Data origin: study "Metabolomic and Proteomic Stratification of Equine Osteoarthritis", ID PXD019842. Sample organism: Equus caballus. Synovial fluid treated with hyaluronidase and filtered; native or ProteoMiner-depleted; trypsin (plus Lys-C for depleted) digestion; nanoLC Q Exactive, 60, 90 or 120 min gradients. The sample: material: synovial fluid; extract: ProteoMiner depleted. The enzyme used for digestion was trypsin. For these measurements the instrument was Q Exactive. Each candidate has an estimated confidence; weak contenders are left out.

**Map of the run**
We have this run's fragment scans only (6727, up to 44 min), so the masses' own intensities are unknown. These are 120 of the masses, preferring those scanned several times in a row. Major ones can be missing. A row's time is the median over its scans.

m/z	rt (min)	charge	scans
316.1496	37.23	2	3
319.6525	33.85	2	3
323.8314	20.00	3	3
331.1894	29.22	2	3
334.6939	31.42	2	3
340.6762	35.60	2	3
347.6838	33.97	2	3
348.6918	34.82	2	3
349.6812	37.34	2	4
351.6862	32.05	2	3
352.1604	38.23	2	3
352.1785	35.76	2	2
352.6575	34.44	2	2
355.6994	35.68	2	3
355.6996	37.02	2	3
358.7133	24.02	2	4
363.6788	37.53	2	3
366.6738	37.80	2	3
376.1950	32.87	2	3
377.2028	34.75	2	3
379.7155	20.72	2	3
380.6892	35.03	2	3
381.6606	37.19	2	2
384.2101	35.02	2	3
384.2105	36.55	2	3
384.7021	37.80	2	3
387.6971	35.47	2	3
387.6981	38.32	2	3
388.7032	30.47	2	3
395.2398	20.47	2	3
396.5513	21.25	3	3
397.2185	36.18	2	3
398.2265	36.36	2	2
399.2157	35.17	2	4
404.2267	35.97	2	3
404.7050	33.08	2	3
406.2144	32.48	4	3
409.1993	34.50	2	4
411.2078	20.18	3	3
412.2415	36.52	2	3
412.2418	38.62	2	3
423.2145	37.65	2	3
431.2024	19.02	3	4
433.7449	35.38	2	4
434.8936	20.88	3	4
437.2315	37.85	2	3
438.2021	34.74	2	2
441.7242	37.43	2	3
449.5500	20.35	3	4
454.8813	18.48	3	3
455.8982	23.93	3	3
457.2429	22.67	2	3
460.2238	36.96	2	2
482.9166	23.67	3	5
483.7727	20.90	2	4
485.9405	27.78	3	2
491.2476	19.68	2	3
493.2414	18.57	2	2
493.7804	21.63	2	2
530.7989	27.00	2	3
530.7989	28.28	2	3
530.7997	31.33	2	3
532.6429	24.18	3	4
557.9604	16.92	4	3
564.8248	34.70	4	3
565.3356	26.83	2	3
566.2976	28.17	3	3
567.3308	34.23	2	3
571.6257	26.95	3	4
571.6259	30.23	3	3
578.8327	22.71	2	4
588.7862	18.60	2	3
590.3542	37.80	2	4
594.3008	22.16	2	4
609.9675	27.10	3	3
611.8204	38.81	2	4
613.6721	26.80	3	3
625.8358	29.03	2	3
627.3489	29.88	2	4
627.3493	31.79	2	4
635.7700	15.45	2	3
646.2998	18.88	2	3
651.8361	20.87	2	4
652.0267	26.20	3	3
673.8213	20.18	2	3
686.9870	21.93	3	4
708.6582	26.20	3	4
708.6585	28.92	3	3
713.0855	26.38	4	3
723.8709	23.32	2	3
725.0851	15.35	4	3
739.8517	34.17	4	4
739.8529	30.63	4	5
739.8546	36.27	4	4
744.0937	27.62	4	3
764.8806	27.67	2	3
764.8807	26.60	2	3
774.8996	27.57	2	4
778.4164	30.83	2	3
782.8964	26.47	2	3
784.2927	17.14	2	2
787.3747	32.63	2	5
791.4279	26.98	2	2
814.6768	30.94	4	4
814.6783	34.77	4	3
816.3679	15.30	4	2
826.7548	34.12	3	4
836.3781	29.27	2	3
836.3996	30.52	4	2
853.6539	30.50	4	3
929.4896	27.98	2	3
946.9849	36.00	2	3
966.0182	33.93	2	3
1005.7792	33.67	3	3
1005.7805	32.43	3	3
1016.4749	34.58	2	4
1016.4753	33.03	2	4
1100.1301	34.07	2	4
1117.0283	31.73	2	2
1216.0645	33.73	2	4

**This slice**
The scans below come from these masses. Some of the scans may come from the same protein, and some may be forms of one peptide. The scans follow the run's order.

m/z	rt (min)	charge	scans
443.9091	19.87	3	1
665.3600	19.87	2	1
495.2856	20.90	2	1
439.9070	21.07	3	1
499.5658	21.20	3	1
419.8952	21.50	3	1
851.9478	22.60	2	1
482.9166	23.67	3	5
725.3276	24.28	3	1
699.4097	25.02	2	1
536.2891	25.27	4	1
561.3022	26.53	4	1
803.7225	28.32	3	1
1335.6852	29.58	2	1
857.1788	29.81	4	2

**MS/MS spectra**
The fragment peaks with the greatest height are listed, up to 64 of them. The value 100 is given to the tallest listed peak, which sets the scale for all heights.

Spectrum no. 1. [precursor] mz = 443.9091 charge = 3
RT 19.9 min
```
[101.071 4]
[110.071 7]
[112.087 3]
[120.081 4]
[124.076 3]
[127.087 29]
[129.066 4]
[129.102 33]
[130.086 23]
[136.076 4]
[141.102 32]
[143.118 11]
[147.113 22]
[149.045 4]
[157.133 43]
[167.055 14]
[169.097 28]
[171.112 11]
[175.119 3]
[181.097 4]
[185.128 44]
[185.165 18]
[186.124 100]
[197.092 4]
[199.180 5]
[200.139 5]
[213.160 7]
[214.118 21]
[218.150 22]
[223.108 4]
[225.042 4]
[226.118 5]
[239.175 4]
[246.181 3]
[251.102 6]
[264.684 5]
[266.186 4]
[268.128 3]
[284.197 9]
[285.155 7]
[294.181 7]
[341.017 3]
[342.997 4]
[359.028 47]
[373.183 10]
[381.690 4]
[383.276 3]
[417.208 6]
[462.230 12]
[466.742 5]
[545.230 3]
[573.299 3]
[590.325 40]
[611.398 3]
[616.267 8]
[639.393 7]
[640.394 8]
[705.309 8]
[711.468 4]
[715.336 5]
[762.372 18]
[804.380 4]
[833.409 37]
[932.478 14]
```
Possible sequences:
1) NVALVAGDTRDAK	0.99
Annotated peaks: 147.113 y1, 218.150 y2, 590.325 y5, 762.372 y7, 381.690 y7++, 833.409 y8, 417.208 y8++, 932.478 y9, 466.742 y9++, 214.118 b2, 285.155 b3, 129.102 y1-H2O, 130.086 y1-NH3, 200.139 y2-H2O, 573.299 y5-NH3, 197.092 b2-NH3, 268.128 b3-NH3, 186.124 a2, 101.071 AG-CO internal, 129.066 AG internal, 143.118 VA-CO internal, 157.133 AL-CO internal, 171.112 VA internal, 185.128 AL internal, 185.165 LV-CO internal, 213.160 LV internal, 284.197 VAL internal, 373.183 DTR internal, 112.087 immonium R-NH3

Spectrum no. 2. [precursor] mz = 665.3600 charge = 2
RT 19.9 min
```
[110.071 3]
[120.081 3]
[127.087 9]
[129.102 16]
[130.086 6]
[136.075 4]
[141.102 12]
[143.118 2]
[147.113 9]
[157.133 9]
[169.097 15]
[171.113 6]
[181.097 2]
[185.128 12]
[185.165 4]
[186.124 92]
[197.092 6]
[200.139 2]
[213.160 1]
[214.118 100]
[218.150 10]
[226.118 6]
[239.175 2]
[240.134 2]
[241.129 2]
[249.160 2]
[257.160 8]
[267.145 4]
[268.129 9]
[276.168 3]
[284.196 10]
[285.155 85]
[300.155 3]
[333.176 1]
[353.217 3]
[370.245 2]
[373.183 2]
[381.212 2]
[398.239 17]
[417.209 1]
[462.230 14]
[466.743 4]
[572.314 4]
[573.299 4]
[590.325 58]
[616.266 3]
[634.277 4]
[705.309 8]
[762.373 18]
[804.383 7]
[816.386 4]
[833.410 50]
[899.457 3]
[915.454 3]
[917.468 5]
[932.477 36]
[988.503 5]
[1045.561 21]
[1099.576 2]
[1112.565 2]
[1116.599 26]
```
Same neutral mass as scan 1, in a different charge state and at about the same time. The peaks in common include that scan's y1, y2, y5, y7, y8, y8++, y9 and y9++.
Possible sequences:
1) NVALVAGDTRDAK	0.99
Annotated peaks: 147.113 y1, 218.150 y2, 333.176 y3, 590.325 y5, 762.373 y7, 833.410 y8, 417.209 y8++, 932.477 y9, 466.743 y9++, 1045.561 y10, 1116.599 y11, 214.118 b2, 285.155 b3, 398.239 b4, 1112.565 b11, 129.102 y1-H2O, 130.086 y1-NH3, 200.139 y2-H2O, 572.314 y5-H2O, 573.299 y5-NH3, 816.386 y8-NH3, 915.454 y9-NH3, 1099.576 y11-NH3, 197.092 b2-NH3, 267.145 b3-H2O, 268.129 b3-NH3, 381.212 b4-NH3, 186.124 a2, 257.160 a3, 370.245 a4, 143.118 VA-CO internal, 157.133 AL-CO internal, 171.113 VA internal, 185.128 AL internal, 185.165 LV-CO internal, 213.160 LV internal, 284.196 VAL internal, 373.183 DTR internal

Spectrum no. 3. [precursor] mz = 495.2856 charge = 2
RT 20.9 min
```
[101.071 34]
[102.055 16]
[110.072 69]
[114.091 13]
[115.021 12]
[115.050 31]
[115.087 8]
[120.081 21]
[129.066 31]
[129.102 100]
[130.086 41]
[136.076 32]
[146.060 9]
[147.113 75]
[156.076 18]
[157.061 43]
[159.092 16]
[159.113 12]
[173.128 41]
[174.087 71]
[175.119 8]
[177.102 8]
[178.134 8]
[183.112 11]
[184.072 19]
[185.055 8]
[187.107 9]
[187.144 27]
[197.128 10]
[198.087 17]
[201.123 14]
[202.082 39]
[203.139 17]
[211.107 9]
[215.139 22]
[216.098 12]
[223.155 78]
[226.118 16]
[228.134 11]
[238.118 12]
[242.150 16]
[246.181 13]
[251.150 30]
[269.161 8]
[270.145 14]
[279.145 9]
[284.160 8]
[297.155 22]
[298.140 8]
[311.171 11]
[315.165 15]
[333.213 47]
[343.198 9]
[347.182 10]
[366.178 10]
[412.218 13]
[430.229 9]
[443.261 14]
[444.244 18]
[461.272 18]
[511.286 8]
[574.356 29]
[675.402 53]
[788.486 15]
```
Possible sequences:
1) NSLTLQSVK	0.99
Annotated peaks: 147.113 y1, 246.181 y2, 333.213 y3, 461.272 y4, 574.356 y5, 675.402 y6, 788.486 y7, 202.082 b2, 315.165 b3, 129.102 y1-H2O, 130.086 y1-NH3, 443.261 y4-H2O, 444.244 y4-NH3, 184.072 b2-H2O, 185.055 b2-NH3, 297.155 b3-H2O, 298.140 b3-NH3, 511.286 b5-H2O, 174.087 a2, 343.198 TLQ internal, 430.229 TLQS internal, 101.071 immonium Q

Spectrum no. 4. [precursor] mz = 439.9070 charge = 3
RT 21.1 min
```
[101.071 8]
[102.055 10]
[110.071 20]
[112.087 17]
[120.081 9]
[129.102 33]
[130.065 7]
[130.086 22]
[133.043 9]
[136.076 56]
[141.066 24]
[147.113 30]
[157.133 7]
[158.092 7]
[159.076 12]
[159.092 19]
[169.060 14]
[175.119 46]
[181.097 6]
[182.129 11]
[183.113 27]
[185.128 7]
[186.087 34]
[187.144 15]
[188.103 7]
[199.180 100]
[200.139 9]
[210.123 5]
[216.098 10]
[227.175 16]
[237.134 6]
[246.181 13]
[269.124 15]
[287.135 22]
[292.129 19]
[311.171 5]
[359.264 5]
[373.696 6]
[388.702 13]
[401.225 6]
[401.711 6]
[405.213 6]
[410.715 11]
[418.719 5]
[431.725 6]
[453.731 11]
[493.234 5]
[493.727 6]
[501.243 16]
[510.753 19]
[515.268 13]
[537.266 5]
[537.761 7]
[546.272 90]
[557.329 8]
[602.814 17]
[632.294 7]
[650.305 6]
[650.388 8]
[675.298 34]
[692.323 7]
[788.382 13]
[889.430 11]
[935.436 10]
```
Possible sequences:
1) LIANTLC(cam)NSRR	0.99
Annotated peaks: 175.119 y1, 692.323 y5, 453.731 y7++, 510.753 y8++, 546.272 y9++, 602.814 y10++, 227.175 b2, 158.092 y1-NH3, 401.225 y3-NH3, 515.268 y4-NH3, 675.298 y5-NH3, 788.382 y6-NH3, 889.430 y7-NH3, 537.266 y9-H2O++, 537.761 y9-NH3++, 199.180 a2, 269.124 ANT-H2O internal, 287.135 ANT internal, 112.087 immonium R-NH3, 133.043 immonium C(cam)

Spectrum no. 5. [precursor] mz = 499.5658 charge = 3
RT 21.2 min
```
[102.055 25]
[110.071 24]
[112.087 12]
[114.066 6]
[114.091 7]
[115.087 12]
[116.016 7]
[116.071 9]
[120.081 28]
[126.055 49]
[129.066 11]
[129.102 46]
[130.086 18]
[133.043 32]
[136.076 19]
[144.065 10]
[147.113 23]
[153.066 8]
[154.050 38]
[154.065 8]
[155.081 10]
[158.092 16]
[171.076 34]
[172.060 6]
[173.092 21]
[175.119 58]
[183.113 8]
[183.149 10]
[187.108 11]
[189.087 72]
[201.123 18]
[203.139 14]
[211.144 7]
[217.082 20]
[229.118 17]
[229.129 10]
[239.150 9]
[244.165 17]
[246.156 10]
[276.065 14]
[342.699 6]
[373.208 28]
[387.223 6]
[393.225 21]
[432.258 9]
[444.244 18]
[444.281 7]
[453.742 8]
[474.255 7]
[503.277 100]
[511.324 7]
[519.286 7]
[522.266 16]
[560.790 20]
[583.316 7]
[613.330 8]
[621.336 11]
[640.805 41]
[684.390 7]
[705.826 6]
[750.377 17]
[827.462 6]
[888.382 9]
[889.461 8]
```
Possible sequences:
1) SEC(cam)DVREVEFAR	0.99
Annotated peaks: 175.119 y1, 246.156 y2, 393.225 y3, 522.266 y4, 621.336 y5, 750.377 y6, 453.742 y7++, 503.277 y8++, 560.790 y9++, 640.805 y10++, 217.082 b2, 158.092 y1-NH3, 229.129 y2-NH3, 189.087 a2, 102.055 immonium E, 112.087 immonium R-NH3, 120.081 immonium F, 133.043 immonium C(cam)

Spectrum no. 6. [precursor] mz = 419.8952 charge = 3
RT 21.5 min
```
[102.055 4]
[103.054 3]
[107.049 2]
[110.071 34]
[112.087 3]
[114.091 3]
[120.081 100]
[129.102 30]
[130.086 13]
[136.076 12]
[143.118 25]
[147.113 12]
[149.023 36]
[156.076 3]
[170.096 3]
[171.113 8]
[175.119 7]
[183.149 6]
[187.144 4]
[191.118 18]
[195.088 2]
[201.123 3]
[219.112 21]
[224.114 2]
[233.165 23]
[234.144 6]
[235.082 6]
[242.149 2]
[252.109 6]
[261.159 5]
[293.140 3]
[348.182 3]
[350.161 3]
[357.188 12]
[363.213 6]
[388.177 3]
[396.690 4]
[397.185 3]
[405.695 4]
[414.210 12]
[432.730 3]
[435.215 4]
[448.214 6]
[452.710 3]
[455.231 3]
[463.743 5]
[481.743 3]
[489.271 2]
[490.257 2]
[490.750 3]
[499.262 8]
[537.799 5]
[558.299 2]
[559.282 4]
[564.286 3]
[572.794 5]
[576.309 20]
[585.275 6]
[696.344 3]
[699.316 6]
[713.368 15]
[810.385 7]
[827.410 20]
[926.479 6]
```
Possible sequences:
1) IFAVNHGRESK	0.99
Annotated peaks: 147.113 y1, 234.144 y2, 576.309 y5, 713.368 y6, 357.188 y6++, 827.410 y7, 414.210 y7++, 926.479 y8, 463.743 y8++, 499.262 y9++, 572.794 y10++, 261.159 b2, 129.102 y1-H2O, 130.086 y1-NH3, 558.299 y5-H2O, 559.282 y5-NH3, 696.344 y6-NH3, 348.182 y6-H2O++, 810.385 y7-NH3, 405.695 y7-NH3++, 455.231 y8-NH3++, 490.257 y9-H2O++, 490.750 y9-NH3++, 564.286 y10-NH3++, 233.165 a2, 143.118 AV-CO internal, 171.113 AV internal, 191.118 FA-CO internal, 195.088 HG internal, 219.112 FA internal, 224.114 NH-CO internal, 252.109 NH internal, 102.055 immonium E, 110.071 immonium H, 112.087 immonium R-NH3, 120.081 immonium F

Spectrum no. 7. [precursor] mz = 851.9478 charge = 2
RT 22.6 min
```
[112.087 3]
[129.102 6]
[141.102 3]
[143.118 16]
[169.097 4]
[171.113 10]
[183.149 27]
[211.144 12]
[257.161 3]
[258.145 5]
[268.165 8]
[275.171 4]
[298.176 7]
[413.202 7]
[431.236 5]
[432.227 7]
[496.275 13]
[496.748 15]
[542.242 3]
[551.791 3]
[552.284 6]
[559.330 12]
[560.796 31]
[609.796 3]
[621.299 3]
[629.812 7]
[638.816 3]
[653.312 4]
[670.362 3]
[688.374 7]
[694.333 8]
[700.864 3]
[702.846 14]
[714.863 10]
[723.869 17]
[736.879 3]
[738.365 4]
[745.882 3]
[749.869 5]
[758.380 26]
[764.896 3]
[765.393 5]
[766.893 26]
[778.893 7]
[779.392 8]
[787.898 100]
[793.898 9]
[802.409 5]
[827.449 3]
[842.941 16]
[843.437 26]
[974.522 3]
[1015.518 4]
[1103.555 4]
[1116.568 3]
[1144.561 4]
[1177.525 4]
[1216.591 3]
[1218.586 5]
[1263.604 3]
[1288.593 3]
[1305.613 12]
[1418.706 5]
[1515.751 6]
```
Possible sequences:
1) VAPLSDEFREGARQK	0.99
Annotated peaks: 275.171 y2, 559.330 y5, 688.374 y6, 496.275 y8++, 560.796 y9++, 766.893 y13++, 802.409 y14++, 171.113 b2, 268.165 b3, 1015.518 b9, 1144.561 b10, 714.863 b13++, 778.893 b14++, 129.102 y1-H2O, 257.161 y2-H2O, 258.145 y2-NH3, 670.362 y6-H2O, 827.449 y7-NH3, 974.522 y8-NH3, 1103.555 y9-NH3, 551.791 y9-H2O++, 552.284 y9-NH3++, 1218.586 y10-NH3, 609.796 y10-NH3++, 1305.613 y11-NH3, 653.312 y11-NH3++, 1418.706 y12-NH3, 1515.751 y13-NH3, 758.380 y13-NH3++, 793.898 y14-NH3++, 694.333 b7-H2O, 143.118 a2, 1116.568 a10, 842.941 p-H2O++, 843.437 p-NH3++, 141.102 AP-CO internal, 169.097 AP internal, 183.149 PL-CO internal, 211.144 PL internal, 298.176 PLS internal, 413.202 PLSD internal, 542.242 PLSDE internal, 112.087 immonium R-NH3, 779.392 b14++ M+1

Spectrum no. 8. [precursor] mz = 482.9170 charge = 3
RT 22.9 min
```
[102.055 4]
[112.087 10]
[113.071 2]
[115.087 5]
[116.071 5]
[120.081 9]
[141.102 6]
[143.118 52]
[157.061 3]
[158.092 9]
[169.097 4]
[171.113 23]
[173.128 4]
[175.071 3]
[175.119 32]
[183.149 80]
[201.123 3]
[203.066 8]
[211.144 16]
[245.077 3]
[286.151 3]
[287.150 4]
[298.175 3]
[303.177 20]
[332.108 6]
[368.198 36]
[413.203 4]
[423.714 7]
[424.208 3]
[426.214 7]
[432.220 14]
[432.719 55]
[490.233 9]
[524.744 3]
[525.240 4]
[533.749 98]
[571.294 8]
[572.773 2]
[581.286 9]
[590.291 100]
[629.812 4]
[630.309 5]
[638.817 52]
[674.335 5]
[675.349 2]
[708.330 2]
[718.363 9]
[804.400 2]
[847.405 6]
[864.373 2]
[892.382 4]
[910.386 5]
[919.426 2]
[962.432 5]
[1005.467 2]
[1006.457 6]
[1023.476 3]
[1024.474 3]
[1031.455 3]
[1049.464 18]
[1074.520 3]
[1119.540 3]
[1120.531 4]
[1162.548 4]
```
Against scan 7, this peptide measures about 256.15 Da lighter. Recurring here: that scan's b2. Shifted by that mass, divided by the ion's charge: scan 7's y5 to 303.177 (y3 here), y6 to 432.220 (y4 here), y8++ to 368.198 (y6++ here), y9++ to 432.719 (y7++ here), y13++ to 638.817 (y11++ here).
Possible sequences:
1) VAPLSDEFREGAR	0.99
Annotated peaks: 175.119 y1, 303.177 y3, 432.220 y4, 368.198 y6++, 432.719 y7++, 490.233 y8++, 533.749 y9++, 590.291 y10++, 638.817 y11++, 426.214 y11+++, 674.335 y12++, 171.113 b2, 158.092 y1-NH3, 286.151 y3-NH3, 571.294 y5-NH3, 718.363 y6-NH3, 847.405 y7-NH3, 423.714 y7-H2O++, 424.208 y7-NH3++, 962.432 y8-NH3, 1049.464 y9-NH3, 524.744 y9-H2O++, 525.240 y9-NH3++, 1162.548 y10-NH3, 581.286 y10-H2O++, 629.812 y11-H2O++, 630.309 y11-NH3++, 143.118 a2, 141.102 AP-CO internal, 169.097 AP internal, 173.128 LS-CO internal, 175.071 SD-CO internal, 183.149 PL-CO internal, 201.123 LS internal, 203.066 SD internal, 211.144 PL internal, 245.077 DE internal, 298.175 PLS internal, 332.108 SDE internal, 413.203 PLSD internal, 102.055 immonium E, 112.087 immonium R-NH3, 120.081 immonium F

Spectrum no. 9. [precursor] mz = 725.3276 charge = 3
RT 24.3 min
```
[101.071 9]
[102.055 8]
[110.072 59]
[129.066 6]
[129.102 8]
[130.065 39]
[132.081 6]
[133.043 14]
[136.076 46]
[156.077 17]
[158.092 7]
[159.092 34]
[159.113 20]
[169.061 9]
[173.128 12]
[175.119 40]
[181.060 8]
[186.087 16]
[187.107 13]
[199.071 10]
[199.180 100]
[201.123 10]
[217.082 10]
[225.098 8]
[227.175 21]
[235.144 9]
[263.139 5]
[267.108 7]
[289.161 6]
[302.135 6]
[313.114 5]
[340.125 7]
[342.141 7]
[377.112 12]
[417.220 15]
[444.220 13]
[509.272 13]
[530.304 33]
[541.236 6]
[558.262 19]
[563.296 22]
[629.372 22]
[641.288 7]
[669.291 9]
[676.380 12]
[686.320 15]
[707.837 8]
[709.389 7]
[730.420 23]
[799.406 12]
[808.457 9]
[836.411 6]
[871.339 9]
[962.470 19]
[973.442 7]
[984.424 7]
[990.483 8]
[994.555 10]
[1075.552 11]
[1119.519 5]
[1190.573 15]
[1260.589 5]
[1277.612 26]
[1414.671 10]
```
Possible sequences:
1) EDSC(cam)QLDHAQGPC(cam)LGMISR	0.75
Annotated peaks: 175.119 y1, 563.296 y5, 676.380 y6, 836.411 y7, 990.483 y9, 158.092 y1-NH3, 102.055 a1, 217.082 a2, 101.071 immonium Q, 110.072 immonium H, 133.043 immonium C(cam)

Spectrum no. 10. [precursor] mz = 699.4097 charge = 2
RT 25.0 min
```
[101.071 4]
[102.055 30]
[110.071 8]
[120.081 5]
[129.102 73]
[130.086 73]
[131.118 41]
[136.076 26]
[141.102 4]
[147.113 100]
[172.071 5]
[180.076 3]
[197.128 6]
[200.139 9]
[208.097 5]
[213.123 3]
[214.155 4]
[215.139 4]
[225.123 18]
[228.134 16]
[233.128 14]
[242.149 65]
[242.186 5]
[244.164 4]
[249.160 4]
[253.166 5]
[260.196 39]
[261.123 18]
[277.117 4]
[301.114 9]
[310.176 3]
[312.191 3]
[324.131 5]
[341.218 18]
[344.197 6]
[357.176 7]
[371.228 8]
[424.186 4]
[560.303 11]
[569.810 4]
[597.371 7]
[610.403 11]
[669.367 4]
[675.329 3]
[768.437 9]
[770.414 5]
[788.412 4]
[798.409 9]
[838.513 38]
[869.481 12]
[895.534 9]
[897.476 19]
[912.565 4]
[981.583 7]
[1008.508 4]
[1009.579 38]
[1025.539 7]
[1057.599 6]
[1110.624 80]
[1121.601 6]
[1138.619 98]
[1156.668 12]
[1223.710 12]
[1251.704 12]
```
Possible sequences:
1) LQVLRLDGNEIK	0.99
Annotated peaks: 147.113 y1, 260.196 y2, 560.303 y5, 675.329 y6, 788.412 y7, 1057.599 y9, 1156.668 y10, 242.149 b2, 341.218 b3, 610.403 b5, 838.513 b7, 895.534 b8, 1009.579 b9, 1138.619 b10, 569.810 b10++, 1251.704 b11, 129.102 y1-H2O, 130.086 y1-NH3, 242.186 y2-H2O, 371.228 y3-H2O, 225.123 b2-NH3, 1121.601 b10-NH3, 214.155 a2, 981.583 a9, 1110.624 a10, 1223.710 a11, 172.071 GN internal, 200.139 QV-CO internal, 228.134 QV internal, 301.114 GNE internal, 357.176 NEI internal, 101.071 immonium Q, 102.055 immonium E

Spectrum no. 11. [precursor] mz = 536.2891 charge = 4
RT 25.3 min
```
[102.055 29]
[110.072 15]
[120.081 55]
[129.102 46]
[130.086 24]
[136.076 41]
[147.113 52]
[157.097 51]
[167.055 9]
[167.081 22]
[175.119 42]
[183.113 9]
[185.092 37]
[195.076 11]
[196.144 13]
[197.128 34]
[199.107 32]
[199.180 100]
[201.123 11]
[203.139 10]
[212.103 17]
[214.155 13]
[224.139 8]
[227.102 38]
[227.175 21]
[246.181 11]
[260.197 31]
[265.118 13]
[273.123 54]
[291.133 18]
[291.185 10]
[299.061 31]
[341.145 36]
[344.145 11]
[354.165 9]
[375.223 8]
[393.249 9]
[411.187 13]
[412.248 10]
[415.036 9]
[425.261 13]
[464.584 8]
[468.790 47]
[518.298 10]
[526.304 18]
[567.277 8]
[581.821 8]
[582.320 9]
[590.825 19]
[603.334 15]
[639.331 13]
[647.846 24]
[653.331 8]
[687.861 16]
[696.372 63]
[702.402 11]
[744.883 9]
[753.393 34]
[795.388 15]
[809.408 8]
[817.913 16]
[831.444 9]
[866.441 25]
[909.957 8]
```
Possible sequences:
1) IIPSPENPNEDILERHIR	0.99
Annotated peaks: 175.119 y1, 425.261 y3, 291.185 y4++, 412.248 y6++, 468.790 y7++, 526.304 y8++, 590.825 y9++, 647.846 y10++, 696.372 y11++, 464.584 y11+++, 753.393 y12++, 817.913 y13++, 866.441 y14++, 909.957 y15++, 639.331 y16+++, 227.175 b2, 581.821 y9-H2O++, 687.861 y11-NH3++, 744.883 y12-NH3++, 809.408 y13-NH3++, 393.249 b4-H2O, 199.180 a2, 341.145 PEN internal, 411.187 PSPE internal, 102.055 immonium E, 110.072 immonium H, 582.320 y9-H2O++ M+1

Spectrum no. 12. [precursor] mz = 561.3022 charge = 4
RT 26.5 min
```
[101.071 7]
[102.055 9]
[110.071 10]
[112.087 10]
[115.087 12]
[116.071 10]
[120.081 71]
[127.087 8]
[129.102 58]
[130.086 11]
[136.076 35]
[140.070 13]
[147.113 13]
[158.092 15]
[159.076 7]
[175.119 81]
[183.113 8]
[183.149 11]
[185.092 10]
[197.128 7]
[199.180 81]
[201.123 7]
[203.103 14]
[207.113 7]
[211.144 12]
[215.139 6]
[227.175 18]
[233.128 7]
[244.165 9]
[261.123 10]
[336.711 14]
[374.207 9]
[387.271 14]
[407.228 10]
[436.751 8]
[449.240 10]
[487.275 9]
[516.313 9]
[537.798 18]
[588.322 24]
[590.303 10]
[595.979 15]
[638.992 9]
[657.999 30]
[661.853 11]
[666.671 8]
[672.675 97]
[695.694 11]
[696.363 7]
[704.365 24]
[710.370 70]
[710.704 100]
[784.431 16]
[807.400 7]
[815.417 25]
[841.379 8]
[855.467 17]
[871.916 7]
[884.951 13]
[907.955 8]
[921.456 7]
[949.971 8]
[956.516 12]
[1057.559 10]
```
Possible sequences:
1) ILTERGYSFTTTAEREIVR	0.99
Annotated peaks: 175.119 y1, 387.271 y3, 516.313 y4, 336.711 y5++, 436.751 y7++, 487.275 y8++, 537.798 y9++, 588.322 y10++, 661.853 y11++, 815.417 y14++, 595.979 y15+++, 638.992 y16+++, 672.675 y17+++, 710.370 y18+++, 227.175 b2, 158.092 y1-NH3, 784.431 y6-NH3, 855.467 y7-NH3, 956.516 y8-NH3, 1057.559 y9-NH3, 696.363 y12-H2O++, 884.951 y15-NH3++, 199.180 a2, 185.092 TT-H2O internal, 197.128 LT-H2O internal, 203.103 TT internal, 215.139 LT internal, 102.055 immonium E, 112.087 immonium R-NH3, 120.081 immonium F, 136.076 immonium Y, 710.704 y18+++ M+1

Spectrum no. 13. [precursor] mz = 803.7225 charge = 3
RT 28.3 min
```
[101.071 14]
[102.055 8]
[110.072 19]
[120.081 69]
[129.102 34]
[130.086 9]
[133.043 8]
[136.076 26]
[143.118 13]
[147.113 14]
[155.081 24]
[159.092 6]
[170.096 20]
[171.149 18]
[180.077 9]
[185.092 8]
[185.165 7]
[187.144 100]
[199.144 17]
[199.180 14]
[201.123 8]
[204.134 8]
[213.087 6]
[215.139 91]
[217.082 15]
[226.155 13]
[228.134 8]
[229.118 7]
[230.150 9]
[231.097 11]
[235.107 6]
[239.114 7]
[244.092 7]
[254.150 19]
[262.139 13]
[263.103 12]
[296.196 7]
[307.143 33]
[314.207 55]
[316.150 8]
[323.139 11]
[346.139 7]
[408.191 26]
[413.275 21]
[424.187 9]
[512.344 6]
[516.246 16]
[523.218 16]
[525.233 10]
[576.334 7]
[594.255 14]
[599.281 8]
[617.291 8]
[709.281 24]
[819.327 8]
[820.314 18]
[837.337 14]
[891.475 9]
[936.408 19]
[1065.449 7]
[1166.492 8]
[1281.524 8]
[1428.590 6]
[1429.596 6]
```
Possible sequences:
1) TIVVVDTPGVFDTEVQDADTC(cam)K	0.99
Annotated peaks: 147.113 y1, 307.143 y2, 408.191 y3, 523.218 y4, 594.255 y5, 709.281 y6, 837.337 y7, 936.408 y8, 1065.449 y9, 1166.492 y10, 1281.524 y11, 1428.590 y12, 215.139 b2, 314.207 b3, 413.275 b4, 512.344 b5, 129.102 y1-H2O, 130.086 y1-NH3, 346.139 y6-H2O++, 819.327 y7-H2O, 820.314 y7-NH3, 296.196 b3-H2O, 187.144 a2, 155.081 PG internal, 171.149 VV-CO internal, 199.144 VV internal, 201.123 EV-CO internal, 213.087 TE-H2O internal, 217.082 DT internal, 228.134 VQ internal, 229.118 EV internal, 231.097 TE internal, 235.107 FD-CO internal, 244.092 QD internal, 254.150 PGV internal, 263.103 FD internal, 316.150 VDT internal, 516.246 PGVFD internal, 617.291 PGVFDT internal, 101.071 immonium Q, 102.055 immonium E, 120.081 immonium F, 133.043 immonium C(cam), 1429.596 y12 M+1

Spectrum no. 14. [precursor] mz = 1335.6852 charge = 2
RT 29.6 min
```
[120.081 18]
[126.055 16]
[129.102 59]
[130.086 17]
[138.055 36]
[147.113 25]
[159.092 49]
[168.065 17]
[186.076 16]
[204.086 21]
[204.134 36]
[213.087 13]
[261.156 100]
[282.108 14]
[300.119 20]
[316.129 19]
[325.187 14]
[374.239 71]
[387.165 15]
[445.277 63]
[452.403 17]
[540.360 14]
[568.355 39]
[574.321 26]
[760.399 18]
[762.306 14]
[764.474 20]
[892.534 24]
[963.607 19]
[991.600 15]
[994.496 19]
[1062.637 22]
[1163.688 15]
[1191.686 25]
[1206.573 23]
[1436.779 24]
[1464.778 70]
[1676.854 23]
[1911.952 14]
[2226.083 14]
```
Possible sequences:
1) VLRAQPVQVAEGSEPDSFWEALGGK	0.99
Annotated peaks: 147.113 y1, 204.134 y2, 261.156 y3, 374.239 y4, 445.277 y5, 574.321 y6, 760.399 y7, 994.496 y9, 1206.573 y11, 568.355 b5, 764.474 b7, 892.534 b8, 991.600 b9, 1062.637 b10, 1191.686 b11, 1464.778 b14, 1676.854 b16, 2226.083 b20, 129.102 y1-H2O, 130.086 y1-NH3, 540.360 a5, 963.607 a9, 1163.688 a11, 1436.779 a14, 213.087 PD internal, 282.108 PDS-H2O internal, 300.119 PDS internal, 316.129 WE internal, 325.187 QPV internal, 387.165 WEA internal, 762.306 PDSFWE internal, 120.081 immonium F, 159.092 immonium W

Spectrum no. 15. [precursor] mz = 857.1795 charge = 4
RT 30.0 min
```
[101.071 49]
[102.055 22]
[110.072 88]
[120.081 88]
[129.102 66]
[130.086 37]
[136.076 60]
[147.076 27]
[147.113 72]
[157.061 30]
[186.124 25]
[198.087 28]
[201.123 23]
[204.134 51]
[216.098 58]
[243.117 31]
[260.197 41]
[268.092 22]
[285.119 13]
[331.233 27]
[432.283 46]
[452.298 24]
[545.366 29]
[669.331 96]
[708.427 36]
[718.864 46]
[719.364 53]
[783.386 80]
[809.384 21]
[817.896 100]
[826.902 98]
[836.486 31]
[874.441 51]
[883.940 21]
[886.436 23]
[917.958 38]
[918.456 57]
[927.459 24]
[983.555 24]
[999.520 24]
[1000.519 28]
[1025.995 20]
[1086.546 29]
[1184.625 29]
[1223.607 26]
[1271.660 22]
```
Possible sequences:
1) SVRNSVNELSHNVESISQSSSSNFQYITALK	0.99
Annotated peaks: 147.113 y1, 260.197 y2, 331.233 y3, 432.283 y4, 545.366 y5, 708.427 y6, 836.486 y7, 983.555 y8, 1184.625 y10, 1271.660 y11, 886.436 b8, 999.520 b9, 1086.546 b10, 1223.607 b11, 669.331 b12++, 718.864 b13++, 783.386 b14++, 826.902 b15++, 129.102 y1-H2O, 130.086 y1-NH3, 817.896 b15-H2O++, 874.441 b16-H2O++, 917.958 b17-H2O++, 1025.995 b19-NH3++, 198.087 SQ-H2O internal, 201.123 LS internal, 216.098 SQ internal, 101.071 immonium Q, 102.055 immonium E, 110.072 immonium H, 120.081 immonium F, 136.076 immonium Y, 719.364 b13++ M+1, 918.456 b17-H2O++ M+1, 1000.519 b9 M+1

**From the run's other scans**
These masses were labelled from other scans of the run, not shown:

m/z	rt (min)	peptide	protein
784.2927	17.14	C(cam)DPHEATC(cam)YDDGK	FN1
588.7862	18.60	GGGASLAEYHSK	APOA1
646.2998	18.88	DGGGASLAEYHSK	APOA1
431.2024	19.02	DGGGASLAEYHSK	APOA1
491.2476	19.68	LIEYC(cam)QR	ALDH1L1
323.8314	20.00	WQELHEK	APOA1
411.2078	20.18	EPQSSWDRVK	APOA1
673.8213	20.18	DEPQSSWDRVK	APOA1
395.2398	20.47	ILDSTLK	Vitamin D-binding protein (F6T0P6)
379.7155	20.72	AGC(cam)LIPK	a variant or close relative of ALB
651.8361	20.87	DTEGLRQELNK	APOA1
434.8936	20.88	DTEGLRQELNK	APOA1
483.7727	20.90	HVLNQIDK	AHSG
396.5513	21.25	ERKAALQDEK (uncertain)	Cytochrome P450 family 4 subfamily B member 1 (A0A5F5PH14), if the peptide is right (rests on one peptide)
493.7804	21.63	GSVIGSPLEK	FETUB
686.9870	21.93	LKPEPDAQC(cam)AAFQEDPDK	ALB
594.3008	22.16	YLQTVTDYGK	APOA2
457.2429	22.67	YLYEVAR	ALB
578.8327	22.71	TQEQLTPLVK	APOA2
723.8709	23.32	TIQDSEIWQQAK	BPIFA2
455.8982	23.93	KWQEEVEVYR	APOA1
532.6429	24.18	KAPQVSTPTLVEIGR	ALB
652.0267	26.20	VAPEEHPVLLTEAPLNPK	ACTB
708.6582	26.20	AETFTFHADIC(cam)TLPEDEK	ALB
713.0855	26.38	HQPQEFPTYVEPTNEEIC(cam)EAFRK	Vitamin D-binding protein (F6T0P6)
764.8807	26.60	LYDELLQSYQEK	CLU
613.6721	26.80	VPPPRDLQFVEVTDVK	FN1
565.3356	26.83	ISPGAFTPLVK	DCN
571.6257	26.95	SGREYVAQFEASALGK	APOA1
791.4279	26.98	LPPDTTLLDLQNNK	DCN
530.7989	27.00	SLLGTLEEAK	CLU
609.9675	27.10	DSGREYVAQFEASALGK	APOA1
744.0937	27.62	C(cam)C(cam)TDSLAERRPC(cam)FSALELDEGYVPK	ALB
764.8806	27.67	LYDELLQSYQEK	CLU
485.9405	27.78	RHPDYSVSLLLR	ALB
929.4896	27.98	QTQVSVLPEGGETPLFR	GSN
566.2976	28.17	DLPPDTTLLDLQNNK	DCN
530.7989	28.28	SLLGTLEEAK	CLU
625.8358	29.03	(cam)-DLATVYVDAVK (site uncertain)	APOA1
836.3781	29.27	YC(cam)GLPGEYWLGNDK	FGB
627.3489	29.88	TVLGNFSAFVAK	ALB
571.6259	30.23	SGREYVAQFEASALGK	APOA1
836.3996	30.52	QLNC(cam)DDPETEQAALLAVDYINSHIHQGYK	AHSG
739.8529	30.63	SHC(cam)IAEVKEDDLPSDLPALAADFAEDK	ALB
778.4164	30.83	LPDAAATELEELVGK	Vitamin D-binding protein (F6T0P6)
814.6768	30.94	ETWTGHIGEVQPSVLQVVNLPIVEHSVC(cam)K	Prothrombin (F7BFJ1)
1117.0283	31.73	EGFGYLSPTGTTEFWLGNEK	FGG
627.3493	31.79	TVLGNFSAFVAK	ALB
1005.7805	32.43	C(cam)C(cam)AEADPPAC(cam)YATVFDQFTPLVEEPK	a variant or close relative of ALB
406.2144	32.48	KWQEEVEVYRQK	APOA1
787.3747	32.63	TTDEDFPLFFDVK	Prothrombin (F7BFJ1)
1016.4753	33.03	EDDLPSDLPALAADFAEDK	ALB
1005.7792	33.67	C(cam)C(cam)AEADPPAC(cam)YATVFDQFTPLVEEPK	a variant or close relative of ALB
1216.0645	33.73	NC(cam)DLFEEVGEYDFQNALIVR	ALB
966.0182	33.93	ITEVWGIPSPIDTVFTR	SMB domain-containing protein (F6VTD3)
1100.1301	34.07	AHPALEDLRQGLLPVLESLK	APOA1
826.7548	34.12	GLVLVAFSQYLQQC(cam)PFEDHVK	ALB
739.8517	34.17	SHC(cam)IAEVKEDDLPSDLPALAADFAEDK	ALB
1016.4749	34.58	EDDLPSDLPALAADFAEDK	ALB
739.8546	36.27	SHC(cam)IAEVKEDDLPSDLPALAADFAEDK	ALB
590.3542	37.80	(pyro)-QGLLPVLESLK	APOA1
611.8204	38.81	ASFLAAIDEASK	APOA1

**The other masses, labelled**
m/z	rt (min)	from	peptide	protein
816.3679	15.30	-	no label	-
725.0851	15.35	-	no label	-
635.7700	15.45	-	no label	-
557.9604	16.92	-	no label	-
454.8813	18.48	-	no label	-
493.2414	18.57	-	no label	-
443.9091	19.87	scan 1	NVALVAGDTRDAK	ECM1
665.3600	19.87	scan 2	NVALVAGDTRDAK	ECM1
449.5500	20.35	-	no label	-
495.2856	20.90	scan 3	NSLTLQSVK	PGM2
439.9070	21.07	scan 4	LIANTLC(cam)NSRR	HABP2
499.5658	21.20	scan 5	SEC(cam)DVREVEFAR	CORO7
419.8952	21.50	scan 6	IFAVNHGRESK	FN1
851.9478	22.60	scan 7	VAPLSDEFREGARQK	APOA1
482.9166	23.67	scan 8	VAPLSDEFREGAR	APOA1
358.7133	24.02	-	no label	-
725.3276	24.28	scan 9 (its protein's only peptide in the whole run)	EDSC(cam)QLDHAQGPC(cam)LGMISR (uncertain)	Inter-alpha-trypsin inhibitor (P04365), if the peptide is right (rests on one peptide)
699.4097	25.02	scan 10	LQVLRLDGNEIK	FMOD
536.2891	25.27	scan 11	IIPSPENPNEDILERHIR	Joining chain of multimeric IgA and IgM (A0A9L0RV55)
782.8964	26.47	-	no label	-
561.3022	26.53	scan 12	ILTERGYSFTTTAEREIVR	ACTB
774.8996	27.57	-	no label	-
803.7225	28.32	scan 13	TIVVVDTPGVFDTEVQDADTC(cam)K	AIG1-type G domain-containing protein (A0A3Q2L588)
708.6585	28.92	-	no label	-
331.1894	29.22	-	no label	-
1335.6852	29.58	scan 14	VLRAQPVQVAEGSEPDSFWEALGGK	GSN
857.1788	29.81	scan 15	SVRNSVNELSHNVESISQSSSSNFQYITALK	FGB
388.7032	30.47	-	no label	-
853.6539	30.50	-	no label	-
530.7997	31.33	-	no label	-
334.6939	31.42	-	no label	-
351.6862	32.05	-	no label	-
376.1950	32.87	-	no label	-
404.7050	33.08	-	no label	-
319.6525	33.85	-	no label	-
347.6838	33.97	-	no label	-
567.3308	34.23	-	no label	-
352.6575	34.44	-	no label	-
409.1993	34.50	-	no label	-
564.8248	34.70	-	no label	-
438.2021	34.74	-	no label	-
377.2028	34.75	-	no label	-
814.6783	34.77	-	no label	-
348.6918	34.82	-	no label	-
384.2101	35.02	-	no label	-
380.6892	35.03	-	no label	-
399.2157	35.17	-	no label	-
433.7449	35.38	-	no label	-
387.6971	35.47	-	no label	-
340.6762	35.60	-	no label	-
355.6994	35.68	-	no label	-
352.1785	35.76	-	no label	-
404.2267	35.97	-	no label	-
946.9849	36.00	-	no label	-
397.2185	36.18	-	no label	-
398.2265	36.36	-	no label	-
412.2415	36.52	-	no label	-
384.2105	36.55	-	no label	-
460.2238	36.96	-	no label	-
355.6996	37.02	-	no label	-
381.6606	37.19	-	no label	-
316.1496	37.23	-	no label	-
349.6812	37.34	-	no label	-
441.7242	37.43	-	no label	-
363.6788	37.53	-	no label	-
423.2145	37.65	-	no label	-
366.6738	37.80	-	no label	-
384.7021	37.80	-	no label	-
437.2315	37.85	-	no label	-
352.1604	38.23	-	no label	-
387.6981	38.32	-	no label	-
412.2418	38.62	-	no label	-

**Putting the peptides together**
- Scans 7 and 8: 2 peptides of Apolipoprotein A-I (APOA1, A0A3Q2KK07). These scans cover residues 120-134 of its 244 residues.